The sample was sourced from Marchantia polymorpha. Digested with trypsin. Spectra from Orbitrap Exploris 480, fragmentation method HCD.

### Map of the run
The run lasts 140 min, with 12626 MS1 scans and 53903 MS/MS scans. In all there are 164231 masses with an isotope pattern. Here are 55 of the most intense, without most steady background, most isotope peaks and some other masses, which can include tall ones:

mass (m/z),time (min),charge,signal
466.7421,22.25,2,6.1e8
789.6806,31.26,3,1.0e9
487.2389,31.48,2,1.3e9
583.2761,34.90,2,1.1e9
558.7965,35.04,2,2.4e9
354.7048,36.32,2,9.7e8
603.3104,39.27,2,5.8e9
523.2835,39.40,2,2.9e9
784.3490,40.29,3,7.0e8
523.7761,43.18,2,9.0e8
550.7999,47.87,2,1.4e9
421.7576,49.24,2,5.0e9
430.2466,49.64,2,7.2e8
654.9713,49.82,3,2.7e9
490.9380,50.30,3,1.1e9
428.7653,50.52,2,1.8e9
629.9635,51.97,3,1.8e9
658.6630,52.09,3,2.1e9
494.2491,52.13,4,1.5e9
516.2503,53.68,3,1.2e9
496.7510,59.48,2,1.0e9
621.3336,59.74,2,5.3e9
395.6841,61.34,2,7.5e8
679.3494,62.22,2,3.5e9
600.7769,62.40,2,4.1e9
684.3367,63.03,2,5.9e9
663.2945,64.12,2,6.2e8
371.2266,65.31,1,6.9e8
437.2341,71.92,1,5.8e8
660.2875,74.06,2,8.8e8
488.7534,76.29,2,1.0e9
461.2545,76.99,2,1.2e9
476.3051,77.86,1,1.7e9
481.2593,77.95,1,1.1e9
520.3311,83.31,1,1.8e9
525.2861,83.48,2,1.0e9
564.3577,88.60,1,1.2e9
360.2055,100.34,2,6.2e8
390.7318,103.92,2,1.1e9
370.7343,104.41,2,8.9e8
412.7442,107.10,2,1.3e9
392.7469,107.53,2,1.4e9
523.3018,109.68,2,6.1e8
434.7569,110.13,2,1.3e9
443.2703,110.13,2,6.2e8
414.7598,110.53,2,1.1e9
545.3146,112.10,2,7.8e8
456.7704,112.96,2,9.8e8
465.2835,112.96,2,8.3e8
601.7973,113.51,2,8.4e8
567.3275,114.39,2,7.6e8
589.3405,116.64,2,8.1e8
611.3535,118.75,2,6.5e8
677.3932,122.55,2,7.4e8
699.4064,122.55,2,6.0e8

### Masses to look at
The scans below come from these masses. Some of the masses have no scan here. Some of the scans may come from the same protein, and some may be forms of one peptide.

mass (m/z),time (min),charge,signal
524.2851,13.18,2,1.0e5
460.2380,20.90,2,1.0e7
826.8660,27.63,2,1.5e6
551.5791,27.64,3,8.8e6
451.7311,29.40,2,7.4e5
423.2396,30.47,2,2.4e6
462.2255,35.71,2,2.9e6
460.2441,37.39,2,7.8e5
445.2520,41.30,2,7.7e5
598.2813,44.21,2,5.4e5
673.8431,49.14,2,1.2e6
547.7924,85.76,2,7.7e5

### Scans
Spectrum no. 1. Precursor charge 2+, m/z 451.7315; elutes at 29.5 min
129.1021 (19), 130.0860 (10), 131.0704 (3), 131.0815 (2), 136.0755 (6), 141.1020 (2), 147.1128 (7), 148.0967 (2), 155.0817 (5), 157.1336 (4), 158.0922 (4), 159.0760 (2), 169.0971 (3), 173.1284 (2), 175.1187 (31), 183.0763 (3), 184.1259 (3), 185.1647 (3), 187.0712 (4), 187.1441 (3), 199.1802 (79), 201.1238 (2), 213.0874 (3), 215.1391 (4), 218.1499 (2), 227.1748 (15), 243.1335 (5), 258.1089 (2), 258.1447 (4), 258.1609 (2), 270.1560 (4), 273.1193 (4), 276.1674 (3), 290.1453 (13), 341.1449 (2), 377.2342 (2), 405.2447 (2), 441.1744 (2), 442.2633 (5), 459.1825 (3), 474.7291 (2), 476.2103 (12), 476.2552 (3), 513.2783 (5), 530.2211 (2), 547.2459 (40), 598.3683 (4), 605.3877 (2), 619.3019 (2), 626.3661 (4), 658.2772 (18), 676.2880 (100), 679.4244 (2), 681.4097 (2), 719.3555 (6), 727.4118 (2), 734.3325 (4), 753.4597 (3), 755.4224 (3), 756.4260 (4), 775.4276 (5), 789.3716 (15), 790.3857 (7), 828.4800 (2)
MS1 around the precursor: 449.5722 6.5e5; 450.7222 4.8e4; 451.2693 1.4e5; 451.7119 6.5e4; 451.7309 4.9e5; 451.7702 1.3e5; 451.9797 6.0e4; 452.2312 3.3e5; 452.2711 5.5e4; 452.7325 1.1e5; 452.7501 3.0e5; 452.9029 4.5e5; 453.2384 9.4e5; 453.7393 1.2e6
Possible identities:
  LIEAGEDR (confident, 99%)
Source protein: C2 NT-type domain-containing protein (Mp_4g12160, A0AAF6B926)
Peak assignments:
  158.0922 y(1)-NH3
  159.0760 internal GE-CO
  175.1187 y(1)
  187.0712 internal GE
  199.1802 a(2)
  215.1391 internal IE-CO
  227.1748 b(2)
  243.1335 internal IE
  258.1089 internal EAG
  273.1193 y(2)-NH3
  290.1453 y(2)
  459.1825 y(4)-NH3
  476.2103 y(4)
  530.2211 y(5)-NH3
  547.2459 y(5)
  658.2772 y(6)-H2O
  676.2880 y(6)
  789.3716 y(7)

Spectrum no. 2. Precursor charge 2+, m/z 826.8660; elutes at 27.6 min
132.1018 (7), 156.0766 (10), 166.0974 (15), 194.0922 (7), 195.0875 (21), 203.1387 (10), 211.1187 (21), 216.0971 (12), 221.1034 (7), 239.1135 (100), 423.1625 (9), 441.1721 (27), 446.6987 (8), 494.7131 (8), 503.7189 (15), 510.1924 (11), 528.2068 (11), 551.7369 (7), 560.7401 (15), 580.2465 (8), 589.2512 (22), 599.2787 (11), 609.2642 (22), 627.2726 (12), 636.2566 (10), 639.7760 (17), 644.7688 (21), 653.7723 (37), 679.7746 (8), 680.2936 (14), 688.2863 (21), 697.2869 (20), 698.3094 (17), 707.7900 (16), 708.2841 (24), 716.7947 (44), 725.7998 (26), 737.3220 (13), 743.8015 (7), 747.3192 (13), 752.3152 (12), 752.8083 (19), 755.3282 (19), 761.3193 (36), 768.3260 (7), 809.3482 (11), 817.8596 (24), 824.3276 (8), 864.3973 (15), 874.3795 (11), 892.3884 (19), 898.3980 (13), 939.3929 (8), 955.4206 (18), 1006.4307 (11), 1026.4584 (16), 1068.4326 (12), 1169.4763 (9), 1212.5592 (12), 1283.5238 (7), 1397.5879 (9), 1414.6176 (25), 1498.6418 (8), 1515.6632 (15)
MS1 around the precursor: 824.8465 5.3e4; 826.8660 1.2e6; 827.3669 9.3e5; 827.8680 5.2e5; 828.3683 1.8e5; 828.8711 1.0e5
Possible identities:
  HTSDSVAGHNNGESGAL (confident, 99%)
Source protein: Uncharacterized protein (AXG93_773s1860, A0A176WCI0)
Peak assignments:
  132.1018 y(1)
  195.0875 internal GH
  203.1387 y(2)
  211.1187 a(2)
  216.0971 internal SGA
  221.1034 b(2)-H2O
  239.1135 b(2)
  423.1625 b(4)-H2O
  441.1721 b(4)
  446.6987 b(9)(2+)
  494.7131 b(10)-H2O(2+)
  503.7189 b(10)(2+)
  510.1924 b(5)-H2O
  528.2068 b(5)
  551.7369 b(11)-H2O(2+)
  560.7401 b(11)(2+)
  580.2465 b(12)-H2O(2+)
  589.2512 b(12)(2+)
  599.2787 a(6)
  609.2642 b(6)-H2O
  627.2726 b(6)
  644.7688 b(13)-H2O(2+)
  653.7723 b(13)(2+)
  680.2936 b(7)-H2O
  688.2863 b(14)-H2O(2+)
  697.2869 b(14)(2+)
  698.3094 b(7)
  716.7947 b(15)-H2O(2+)
  725.7998 b(15)(2+)
  737.3220 b(8)-H2O
  752.3152 b(16)-H2O(2+)
  752.8083 b(16)-NH3(2+)
  755.3282 b(8)
  761.3193 b(16)(2+)
  817.8596 precursor-H2O(2+)
  864.3973 a(9)
  874.3795 b(9)-H2O
  892.3884 b(9)
  898.3980 y(9)
  955.4206 y(10)
  1006.4307 b(10)
  1026.4584 y(11)
  1212.5592 y(13)
  1397.5879 y(15)-NH3
  1414.6176 y(15)
  1498.6418 y(16)-NH3
  1515.6632 y(16)

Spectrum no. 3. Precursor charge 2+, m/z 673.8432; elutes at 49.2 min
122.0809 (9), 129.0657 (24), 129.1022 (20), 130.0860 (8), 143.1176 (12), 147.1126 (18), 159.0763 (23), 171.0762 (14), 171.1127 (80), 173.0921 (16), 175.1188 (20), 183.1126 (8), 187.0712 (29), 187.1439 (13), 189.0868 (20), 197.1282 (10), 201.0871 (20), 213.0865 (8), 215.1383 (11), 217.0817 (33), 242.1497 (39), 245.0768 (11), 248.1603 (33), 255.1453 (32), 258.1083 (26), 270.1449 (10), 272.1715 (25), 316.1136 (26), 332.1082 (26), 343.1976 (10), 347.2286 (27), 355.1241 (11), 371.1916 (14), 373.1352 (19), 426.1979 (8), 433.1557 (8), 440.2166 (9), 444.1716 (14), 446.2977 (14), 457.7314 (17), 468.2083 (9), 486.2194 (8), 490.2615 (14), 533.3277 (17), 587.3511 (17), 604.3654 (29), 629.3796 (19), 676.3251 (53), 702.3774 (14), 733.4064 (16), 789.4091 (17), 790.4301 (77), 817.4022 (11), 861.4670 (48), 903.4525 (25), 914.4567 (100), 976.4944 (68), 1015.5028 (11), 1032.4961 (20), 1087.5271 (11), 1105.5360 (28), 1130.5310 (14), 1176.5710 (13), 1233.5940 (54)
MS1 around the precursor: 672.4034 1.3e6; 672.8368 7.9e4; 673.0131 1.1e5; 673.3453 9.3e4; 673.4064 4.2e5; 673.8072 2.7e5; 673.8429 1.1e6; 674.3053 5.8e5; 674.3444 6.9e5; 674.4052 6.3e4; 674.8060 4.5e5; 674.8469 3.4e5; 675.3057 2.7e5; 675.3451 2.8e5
Possible identities:
  IGAEDAGEASVVTK (confident, 99%)
Source protein: U1-type domain-containing protein (AXG93_2035s1540, A0A176VPC7)
Peak assignments:
  129.0657 internal GA
  129.1022 y(1)-H2O
  130.0860 y(1)-NH3
  143.1176 a(2)
  147.1126 y(1)
  159.0763 internal AS
  171.1127 b(2)
  173.0921 internal AE-CO
  187.0712 internal DA
  201.0871 internal AE
  217.0817 internal ED-CO
  242.1497 b(3)
  245.0768 internal ED
  248.1603 y(2)
  258.1083 internal GAE
  316.1136 internal AED
  343.1976 a(4)
  347.2286 y(3)
  371.1916 b(4)
  373.1352 internal GAED
  446.2977 y(4)
  468.2083 b(5)-H2O
  486.2194 b(5)
  533.3277 y(5)
  604.3654 y(6)
  733.4064 y(7)
  790.4301 y(8)
  861.4670 y(9)
  976.4944 y(10)
  1087.5271 y(11)-H2O
  1105.5360 y(11)
  1176.5710 y(12)
  1233.5940 y(13)

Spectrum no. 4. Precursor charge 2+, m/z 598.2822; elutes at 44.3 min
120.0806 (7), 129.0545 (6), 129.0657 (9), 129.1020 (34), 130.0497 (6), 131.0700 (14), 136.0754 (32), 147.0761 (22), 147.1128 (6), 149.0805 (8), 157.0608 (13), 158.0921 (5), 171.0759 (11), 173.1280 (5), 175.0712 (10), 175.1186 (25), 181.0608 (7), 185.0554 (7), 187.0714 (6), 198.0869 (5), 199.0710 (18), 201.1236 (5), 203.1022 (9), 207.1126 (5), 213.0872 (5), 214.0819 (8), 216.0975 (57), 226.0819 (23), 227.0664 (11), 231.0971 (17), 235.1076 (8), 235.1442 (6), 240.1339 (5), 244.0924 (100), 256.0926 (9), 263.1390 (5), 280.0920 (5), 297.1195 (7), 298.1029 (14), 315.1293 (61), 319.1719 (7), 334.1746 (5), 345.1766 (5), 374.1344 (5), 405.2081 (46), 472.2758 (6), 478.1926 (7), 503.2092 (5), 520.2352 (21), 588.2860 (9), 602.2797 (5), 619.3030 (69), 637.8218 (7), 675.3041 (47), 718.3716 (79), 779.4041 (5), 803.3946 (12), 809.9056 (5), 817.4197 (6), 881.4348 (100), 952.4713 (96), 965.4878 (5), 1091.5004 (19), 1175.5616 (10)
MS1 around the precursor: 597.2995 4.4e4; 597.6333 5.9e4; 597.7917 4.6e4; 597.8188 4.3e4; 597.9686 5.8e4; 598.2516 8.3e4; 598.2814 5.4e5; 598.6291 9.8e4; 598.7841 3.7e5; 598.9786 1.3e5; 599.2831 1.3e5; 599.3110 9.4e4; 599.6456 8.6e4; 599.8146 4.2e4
Possible identities:
  NEAYVVDTER (confident, 99%)
Source protein: C2 NT-type domain-containing protein (Mp_4g12160, A0AAF6B926)
Peak assignments:
  136.0754 Y immonium
  158.0921 y(1)-NH3
  175.1186 y(1)
  203.1022 internal TE-CO
  207.1126 internal AY-CO
  213.0872 internal TE-H2O
  216.0975 a(2)
  226.0819 b(2)-H2O
  227.0664 b(2)-NH3
  231.0971 internal TE
  235.1076 internal AY
  235.1442 internal YV-CO
  244.0924 b(2)
  263.1390 internal YV
  297.1195 b(3)-H2O
  298.1029 b(3)-NH3
  315.1293 b(3)
  334.1746 internal AYV
  405.2081 y(3)
  478.1926 b(4)
  503.2092 y(4)-NH3
  520.2352 y(4)
  602.2797 y(5)-NH3
  619.3030 y(5)
  718.3716 y(6)
  881.4348 y(7)
  952.4713 y(8)
Another precursor seems to contribute: SSGSSLVGDSIKPGSDGSR, 3+, precursor 598.29. Ions: b(2) 175.0712, y(3) 319.1719, y(7) 675.3041, y(8) 803.3946, y(12) 1175.5616

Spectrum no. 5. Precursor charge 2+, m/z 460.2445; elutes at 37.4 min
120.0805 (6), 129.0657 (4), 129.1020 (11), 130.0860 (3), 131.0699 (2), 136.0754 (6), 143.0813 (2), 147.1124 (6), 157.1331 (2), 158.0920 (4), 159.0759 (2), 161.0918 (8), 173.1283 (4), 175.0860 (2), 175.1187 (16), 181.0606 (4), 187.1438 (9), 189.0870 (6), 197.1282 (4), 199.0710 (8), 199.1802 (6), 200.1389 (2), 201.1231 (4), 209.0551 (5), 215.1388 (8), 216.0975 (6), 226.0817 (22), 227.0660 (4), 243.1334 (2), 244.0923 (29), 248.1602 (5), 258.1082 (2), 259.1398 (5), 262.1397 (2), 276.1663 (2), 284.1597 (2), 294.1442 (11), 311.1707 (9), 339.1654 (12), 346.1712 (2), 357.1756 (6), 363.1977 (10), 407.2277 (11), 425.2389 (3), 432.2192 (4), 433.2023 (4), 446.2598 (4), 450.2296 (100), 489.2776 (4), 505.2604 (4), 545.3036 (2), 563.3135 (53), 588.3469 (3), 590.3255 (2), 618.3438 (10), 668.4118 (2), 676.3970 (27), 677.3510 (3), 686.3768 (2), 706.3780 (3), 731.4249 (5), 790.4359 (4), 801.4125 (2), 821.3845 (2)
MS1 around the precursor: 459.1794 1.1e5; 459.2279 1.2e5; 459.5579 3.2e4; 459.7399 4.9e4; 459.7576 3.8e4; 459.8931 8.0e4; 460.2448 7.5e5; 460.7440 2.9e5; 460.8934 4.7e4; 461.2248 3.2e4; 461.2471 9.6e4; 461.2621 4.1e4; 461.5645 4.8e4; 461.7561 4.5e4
Possible identities:
  ENLISSTR (confident, 99%)
Source protein: C2 NT-type domain-containing protein (Mp_4g12160, A0AAF6B926)
Peak assignments:
  158.0920 y(1)-NH3
  161.0918 internal ST-CO
  173.1283 internal IS-CO
  175.1187 y(1)
  189.0870 internal ST
  201.1231 internal IS
  216.0975 a(2)
  226.0817 b(2)-H2O
  227.0660 b(2)-NH3
  244.0923 b(2)
  259.1398 y(2)-NH3
  276.1663 y(2)
  339.1654 b(3)-H2O
  346.1712 y(3)-NH3
  357.1756 b(3)
  363.1977 y(3)
  432.2192 y(4)-H2O
  433.2023 y(4)-NH3
  450.2296 y(4)
  545.3036 y(5)-H2O
  563.3135 y(5)
  676.3970 y(6)
  790.4359 y(7)

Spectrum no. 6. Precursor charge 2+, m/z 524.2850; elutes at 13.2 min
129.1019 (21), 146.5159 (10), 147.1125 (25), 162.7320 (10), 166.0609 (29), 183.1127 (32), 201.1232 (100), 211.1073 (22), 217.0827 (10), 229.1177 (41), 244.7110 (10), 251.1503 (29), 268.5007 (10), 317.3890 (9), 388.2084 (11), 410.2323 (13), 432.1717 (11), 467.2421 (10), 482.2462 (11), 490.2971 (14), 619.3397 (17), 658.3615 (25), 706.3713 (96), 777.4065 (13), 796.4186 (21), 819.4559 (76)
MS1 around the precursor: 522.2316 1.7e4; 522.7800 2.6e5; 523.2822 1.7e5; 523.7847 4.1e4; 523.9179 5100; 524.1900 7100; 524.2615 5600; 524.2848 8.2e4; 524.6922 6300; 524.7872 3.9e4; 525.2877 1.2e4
Possible identities:
  EVISEQSKK (confident, 99%)
Source protein: Uncharacterized protein (AXG93_773s1860, A0A176WCI0)
Peak assignments:
  129.1019 y(1)-H2O
  147.1125 y(1)
  201.1232 a(2)
  211.1073 b(2)-H2O
  217.0827 internal SE
  229.1177 b(2)
  410.2323 y(7)(2+)
  432.1717 internal SEQS
  490.2971 y(4)
  619.3397 y(5)
  706.3713 y(6)
  819.4559 y(7)

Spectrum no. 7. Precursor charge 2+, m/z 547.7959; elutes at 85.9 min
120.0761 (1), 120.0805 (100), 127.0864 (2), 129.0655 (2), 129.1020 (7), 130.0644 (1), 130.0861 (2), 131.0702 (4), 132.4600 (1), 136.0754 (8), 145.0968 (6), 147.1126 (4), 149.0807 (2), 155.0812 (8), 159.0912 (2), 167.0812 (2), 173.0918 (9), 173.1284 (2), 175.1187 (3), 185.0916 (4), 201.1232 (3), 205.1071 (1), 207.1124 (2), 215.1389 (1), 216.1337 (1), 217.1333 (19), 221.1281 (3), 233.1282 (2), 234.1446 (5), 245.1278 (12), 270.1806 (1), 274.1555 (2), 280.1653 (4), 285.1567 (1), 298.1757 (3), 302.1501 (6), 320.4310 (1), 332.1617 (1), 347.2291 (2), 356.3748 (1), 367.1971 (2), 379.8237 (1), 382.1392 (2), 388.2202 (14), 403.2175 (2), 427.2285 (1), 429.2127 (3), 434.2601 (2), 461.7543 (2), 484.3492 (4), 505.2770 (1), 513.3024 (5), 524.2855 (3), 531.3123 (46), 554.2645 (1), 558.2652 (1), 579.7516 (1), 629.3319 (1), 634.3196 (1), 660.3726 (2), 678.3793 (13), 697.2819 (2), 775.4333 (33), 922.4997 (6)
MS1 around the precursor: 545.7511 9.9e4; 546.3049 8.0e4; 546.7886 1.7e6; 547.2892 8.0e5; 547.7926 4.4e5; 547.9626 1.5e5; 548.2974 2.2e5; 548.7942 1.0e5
Possible identities:
  ATFPFPSISK (confident, 99%)
Source protein: NPH3 domain-containing protein (AXG93_2587s1100, A0A176WS93)
Peak assignments:
  120.0805 F immonium
  129.1020 y(1)-H2O
  130.0861 y(1)-NH3
  145.0968 a(2)
  147.1126 y(1)
  155.0812 b(2)-H2O
  167.0812 internal PS-H2O
  173.0918 b(2)
  173.1284 internal SI-CO
  185.0916 internal PS
  201.1232 internal SI
  216.1337 y(2)-H2O
  217.1333 internal FP-CO
  234.1446 y(2)
  245.1278 internal FP
  280.1653 internal PSI-H2O
  298.1757 internal PSI
  302.1501 b(3)-H2O
  332.1617 internal FPS
  347.2291 y(3)
  388.2202 y(7)(2+)
  429.2127 internal PFPS
  434.2601 y(4)
  461.7543 y(8)(2+)
  513.3024 y(5)-H2O
  531.3123 y(5)
  629.3319 internal PFPSIS
  660.3726 y(6)-H2O
  678.3793 y(6)
  775.4333 y(7)
  922.4997 y(8)

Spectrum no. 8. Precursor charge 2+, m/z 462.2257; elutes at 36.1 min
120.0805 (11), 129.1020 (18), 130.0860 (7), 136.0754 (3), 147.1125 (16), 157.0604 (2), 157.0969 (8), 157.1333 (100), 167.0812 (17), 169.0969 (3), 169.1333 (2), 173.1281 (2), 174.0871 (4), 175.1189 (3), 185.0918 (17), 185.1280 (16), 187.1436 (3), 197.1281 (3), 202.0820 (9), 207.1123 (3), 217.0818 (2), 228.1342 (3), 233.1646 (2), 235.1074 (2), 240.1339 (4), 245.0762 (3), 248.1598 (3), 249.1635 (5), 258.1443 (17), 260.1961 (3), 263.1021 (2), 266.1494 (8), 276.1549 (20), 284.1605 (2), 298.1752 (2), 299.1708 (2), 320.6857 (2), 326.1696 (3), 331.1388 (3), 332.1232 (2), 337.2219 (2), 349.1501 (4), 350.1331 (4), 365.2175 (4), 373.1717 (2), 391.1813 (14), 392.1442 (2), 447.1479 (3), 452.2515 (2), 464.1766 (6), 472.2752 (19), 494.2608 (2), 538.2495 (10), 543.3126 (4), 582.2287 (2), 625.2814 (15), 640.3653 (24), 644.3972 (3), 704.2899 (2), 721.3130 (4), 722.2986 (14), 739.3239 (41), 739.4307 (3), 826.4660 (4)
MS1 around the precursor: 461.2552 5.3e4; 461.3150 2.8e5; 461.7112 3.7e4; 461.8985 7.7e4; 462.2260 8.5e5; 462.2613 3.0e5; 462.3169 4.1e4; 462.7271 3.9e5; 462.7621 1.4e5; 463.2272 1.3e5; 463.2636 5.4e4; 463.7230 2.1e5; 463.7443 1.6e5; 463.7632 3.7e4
Possible identities:
  AINSFDEK (confident, 99%)
Source protein: S1 motif domain-containing protein (AXG93_4080s1040, A0A176VUZ3)
Peak assignments:
  120.0805 F immonium
  129.1020 y(1)-H2O
  130.0860 y(1)-NH3
  147.1125 y(1)
  157.1333 a(2)
  174.0871 internal NS-CO
  185.1280 b(2)
  202.0820 internal NS
  207.1123 internal SF-CO
  217.0818 internal DE-CO
  228.1342 internal IN
  235.1074 internal SF
  245.0762 internal DE
  258.1443 y(2)-H2O
  263.1021 internal FD
  276.1549 y(2)
  299.1708 b(3)
  331.1388 internal NSF-H2O
  332.1232 internal SFD-H2O
  349.1501 internal NSF
  350.1331 internal SFD
  373.1717 y(3)-H2O
  391.1813 y(3)
  392.1442 internal FDE
  464.1766 internal NSFD
  538.2495 y(4)
  625.2814 y(5)
  721.3130 y(6)-H2O
  722.2986 y(6)-NH3
  739.3239 y(6)

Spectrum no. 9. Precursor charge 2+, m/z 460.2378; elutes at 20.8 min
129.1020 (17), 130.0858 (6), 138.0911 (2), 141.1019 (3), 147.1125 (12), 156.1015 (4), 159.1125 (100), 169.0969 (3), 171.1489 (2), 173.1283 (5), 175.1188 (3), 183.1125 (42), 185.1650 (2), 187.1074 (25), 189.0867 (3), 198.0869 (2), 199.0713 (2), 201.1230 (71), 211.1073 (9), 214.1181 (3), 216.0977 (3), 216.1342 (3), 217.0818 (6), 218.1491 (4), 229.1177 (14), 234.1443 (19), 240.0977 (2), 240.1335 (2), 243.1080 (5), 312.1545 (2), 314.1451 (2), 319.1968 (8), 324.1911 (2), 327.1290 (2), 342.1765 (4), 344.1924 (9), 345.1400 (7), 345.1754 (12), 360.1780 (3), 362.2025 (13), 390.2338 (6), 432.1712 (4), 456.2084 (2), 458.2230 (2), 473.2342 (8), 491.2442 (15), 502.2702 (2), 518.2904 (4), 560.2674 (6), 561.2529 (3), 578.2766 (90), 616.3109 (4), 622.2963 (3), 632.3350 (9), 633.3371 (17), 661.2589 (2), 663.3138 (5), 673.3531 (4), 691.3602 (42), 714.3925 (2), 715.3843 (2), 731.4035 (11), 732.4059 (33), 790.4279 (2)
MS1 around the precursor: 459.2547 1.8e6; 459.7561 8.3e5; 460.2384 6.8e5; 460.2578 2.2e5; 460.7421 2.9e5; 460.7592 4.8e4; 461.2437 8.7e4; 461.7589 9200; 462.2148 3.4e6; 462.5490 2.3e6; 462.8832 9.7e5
Relative to scan 6, this peptide measures about 128.09 Da lighter. Recurring here: that scan's b(2) and y(1). Moved by the same mass: that scan's y(4) to 362.2025 (y(3) here), y(5) to 491.2442 (y(4) here), y(6) to 578.2766 (y(5) here), y(7) to 691.3602 (y(6) here).
Possible identities:
  EVISEQSK (confident, 99%)
Source protein: Uncharacterized protein (AXG93_773s1860, A0A176WCI0)
Peak assignments:
  129.1020 y(1)-H2O
  130.0858 y(1)-NH3
  147.1125 y(1)
  189.0867 internal SE-CO
  198.0869 internal QS-H2O
  199.0713 internal SE-H2O
  201.1230 a(2)
  211.1073 b(2)-H2O
  216.0977 internal QS
  216.1342 y(2)-H2O
  217.0818 internal SE
  229.1177 b(2)
  234.1443 y(2)
  324.1911 b(3)-H2O
  327.1290 internal SEQ-H2O
  344.1924 y(3)-H2O
  345.1400 internal SEQ
  345.1754 y(3)-NH3
  362.2025 y(3)
  432.1712 internal SEQS
  458.2230 internal ISEQ
  473.2342 y(4)-H2O
  491.2442 y(4)
  560.2674 y(5)-H2O
  561.2529 y(5)-NH3
  578.2766 y(5)
  673.3531 y(6)-H2O
  691.3602 y(6)
  790.4279 y(7)
Another precursor seems to contribute: SVVNQATAK, 2+, precursor 459.26. Ions: b(2) 187.1074, y(2) 218.1491, y(3) 319.1968, y(4) 390.2338, y(5) 518.2904, y(6) 632.3350, y(7) 731.4035

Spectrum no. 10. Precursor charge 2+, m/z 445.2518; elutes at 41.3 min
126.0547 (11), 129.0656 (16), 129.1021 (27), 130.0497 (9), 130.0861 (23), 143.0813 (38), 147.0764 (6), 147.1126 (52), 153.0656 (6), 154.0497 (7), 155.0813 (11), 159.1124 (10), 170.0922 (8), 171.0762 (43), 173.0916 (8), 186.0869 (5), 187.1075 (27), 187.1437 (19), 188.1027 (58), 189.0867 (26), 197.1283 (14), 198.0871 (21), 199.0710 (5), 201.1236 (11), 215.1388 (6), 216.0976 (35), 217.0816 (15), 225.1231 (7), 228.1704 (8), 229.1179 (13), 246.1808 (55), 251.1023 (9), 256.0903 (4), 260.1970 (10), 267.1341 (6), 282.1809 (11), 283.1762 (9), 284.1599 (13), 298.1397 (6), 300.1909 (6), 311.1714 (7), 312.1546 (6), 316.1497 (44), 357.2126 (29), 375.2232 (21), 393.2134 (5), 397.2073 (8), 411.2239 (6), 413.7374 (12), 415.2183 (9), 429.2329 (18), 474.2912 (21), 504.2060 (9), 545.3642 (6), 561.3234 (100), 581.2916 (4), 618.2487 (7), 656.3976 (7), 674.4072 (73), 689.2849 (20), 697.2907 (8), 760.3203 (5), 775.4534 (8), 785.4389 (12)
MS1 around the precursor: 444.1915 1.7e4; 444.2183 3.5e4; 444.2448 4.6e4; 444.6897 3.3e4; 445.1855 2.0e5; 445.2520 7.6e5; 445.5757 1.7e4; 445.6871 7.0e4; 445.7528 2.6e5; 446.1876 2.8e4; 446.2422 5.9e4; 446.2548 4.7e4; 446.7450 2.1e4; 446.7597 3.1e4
Possible identities:
  NTLSVEVK (confident, 99%)
Source protein: S1 motif domain-containing protein (AXG93_4080s1040, A0A176VUZ3)
Peak assignments:
  129.1021 y(1)-H2O
  130.0861 y(1)-NH3
  147.1126 y(1)
  159.1124 internal SV-CO
  187.1075 internal SV
  187.1437 internal TL-CO
  188.1027 a(2)
  197.1283 internal TL-H2O
  198.0871 b(2)-H2O
  199.0710 b(2)-NH3
  201.1236 internal LS
  215.1388 internal TL
  216.0976 b(2)
  228.1704 y(2)-H2O
  229.1179 internal VE
  246.1808 y(2)
  282.1809 internal LSV-H2O
  298.1397 internal SVE-H2O
  300.1909 internal LSV
  311.1714 b(3)-H2O
  312.1546 b(3)-NH3
  316.1497 internal SVE
  357.2126 y(3)-H2O
  375.2232 y(3)
  415.2183 internal SVEV
  429.2329 internal LSVE
  474.2912 y(4)
  561.3234 y(5)
  656.3976 y(6)-H2O
  674.4072 y(6)
  775.4534 y(7)

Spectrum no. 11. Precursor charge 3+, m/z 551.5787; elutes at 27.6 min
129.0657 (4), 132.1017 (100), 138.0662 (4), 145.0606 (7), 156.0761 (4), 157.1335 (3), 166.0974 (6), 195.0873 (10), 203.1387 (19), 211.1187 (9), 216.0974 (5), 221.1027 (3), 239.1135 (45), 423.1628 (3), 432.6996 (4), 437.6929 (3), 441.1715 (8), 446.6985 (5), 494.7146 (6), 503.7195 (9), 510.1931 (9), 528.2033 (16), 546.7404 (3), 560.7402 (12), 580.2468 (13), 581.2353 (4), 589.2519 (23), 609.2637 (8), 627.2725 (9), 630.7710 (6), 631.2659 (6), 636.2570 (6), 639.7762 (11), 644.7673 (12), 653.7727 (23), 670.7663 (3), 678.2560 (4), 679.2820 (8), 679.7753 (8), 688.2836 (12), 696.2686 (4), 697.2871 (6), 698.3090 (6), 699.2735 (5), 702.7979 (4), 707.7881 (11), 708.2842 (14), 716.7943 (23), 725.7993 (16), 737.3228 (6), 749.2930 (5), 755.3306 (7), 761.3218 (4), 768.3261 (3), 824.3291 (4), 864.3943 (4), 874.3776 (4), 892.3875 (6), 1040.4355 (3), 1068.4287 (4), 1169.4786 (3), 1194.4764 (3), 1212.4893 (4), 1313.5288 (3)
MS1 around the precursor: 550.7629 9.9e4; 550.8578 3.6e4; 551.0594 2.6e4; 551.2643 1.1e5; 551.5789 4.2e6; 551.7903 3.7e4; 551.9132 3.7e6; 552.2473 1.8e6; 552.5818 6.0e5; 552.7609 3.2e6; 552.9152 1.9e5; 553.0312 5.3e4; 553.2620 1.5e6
Same neutral mass as scan 2, at another charge and at about the same time. Recurring here: scan 2's b(11)(2+), b(12)(2+), b(13)(2+), b(14)(2+), b(15)(2+), b(16)(2+), y(1) and y(2).
Possible identities:
  HTSDSVAGHNNGESGAL (confident, 99%)
Source protein: Uncharacterized protein (AXG93_773s1860, A0A176WCI0)
Peak assignments:
  129.0657 internal AG
  132.1017 y(1)
  145.0606 internal SG
  195.0873 internal GH
  203.1387 y(2)
  211.1187 a(2)
  216.0974 internal SGA
  221.1027 b(2)-H2O
  239.1135 b(2)
  423.1628 b(4)-H2O
  437.6929 b(9)-H2O(2+)
  441.1715 b(4)
  446.6985 b(9)(2+)
  494.7146 b(10)-H2O(2+)
  503.7195 b(10)(2+)
  510.1931 b(5)-H2O
  528.2033 b(5)
  560.7402 b(11)(2+)
  580.2468 b(12)-H2O(2+)
  589.2519 b(12)(2+)
  609.2637 b(6)-H2O
  627.2725 b(6)
  644.7673 b(13)-H2O(2+)
  653.7727 b(13)(2+)
  688.2836 b(14)-H2O(2+)
  697.2871 b(14)(2+)
  698.3090 b(7)
  716.7943 b(15)-H2O(2+)
  725.7993 b(15)(2+)
  737.3228 b(8)-H2O
  755.3306 b(8)
  761.3218 b(16)(2+)
  864.3943 a(9)
  874.3776 b(9)-H2O
  892.3875 b(9)

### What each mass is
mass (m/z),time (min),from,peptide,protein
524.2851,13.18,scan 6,EVISEQSKK,Uncharacterized protein (A0A176WCI0)
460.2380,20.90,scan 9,EVISEQSK,Uncharacterized protein (A0A176WCI0)
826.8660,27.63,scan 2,HTSDSVAGHNNGESGAL,Uncharacterized protein (A0A176WCI0)
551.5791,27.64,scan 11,HTSDSVAGHNNGESGAL,Uncharacterized protein (A0A176WCI0)
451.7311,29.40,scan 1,LIEAGEDR,C2 NT-type domain-containing protein (A0AAF6B926)
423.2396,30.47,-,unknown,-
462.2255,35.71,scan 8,AINSFDEK,S1 motif domain-containing protein (A0A176VUZ3)
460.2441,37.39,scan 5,ENLISSTR,C2 NT-type domain-containing protein (A0AAF6B926)
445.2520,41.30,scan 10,NTLSVEVK,S1 motif domain-containing protein (A0A176VUZ3)
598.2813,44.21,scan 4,NEAYVVDTER,C2 NT-type domain-containing protein (A0AAF6B926)
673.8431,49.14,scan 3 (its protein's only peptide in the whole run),IGAEDAGEASVVTK,U1-type domain-containing protein (A0A176VPC7) (rests on one peptide)
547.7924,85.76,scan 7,ATFPFPSISK,NPH3 domain-containing protein (A0A176WS93)

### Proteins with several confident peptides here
- Scans 1, 4 and 5: 3 peptides of C2 NT-type domain-containing protein (Mp_4g12160, A0AAF6B926). These scans cover residues 563-570, 614-623 and 865-872 of its 1175 residues.
- Scans 2, 6, 9 and 11: 3 peptides of Uncharacterized protein (AXG93_773s1860, A0A176WCI0). These scans cover residues 364-372 and 380-396 of its 400 residues.
- Scans 8 and 10: 2 peptides of S1 motif domain-containing protein (AXG93_4080s1040, A0A176VUZ3). These scans cover residues 455-462 and 629-636 of its 982 residues.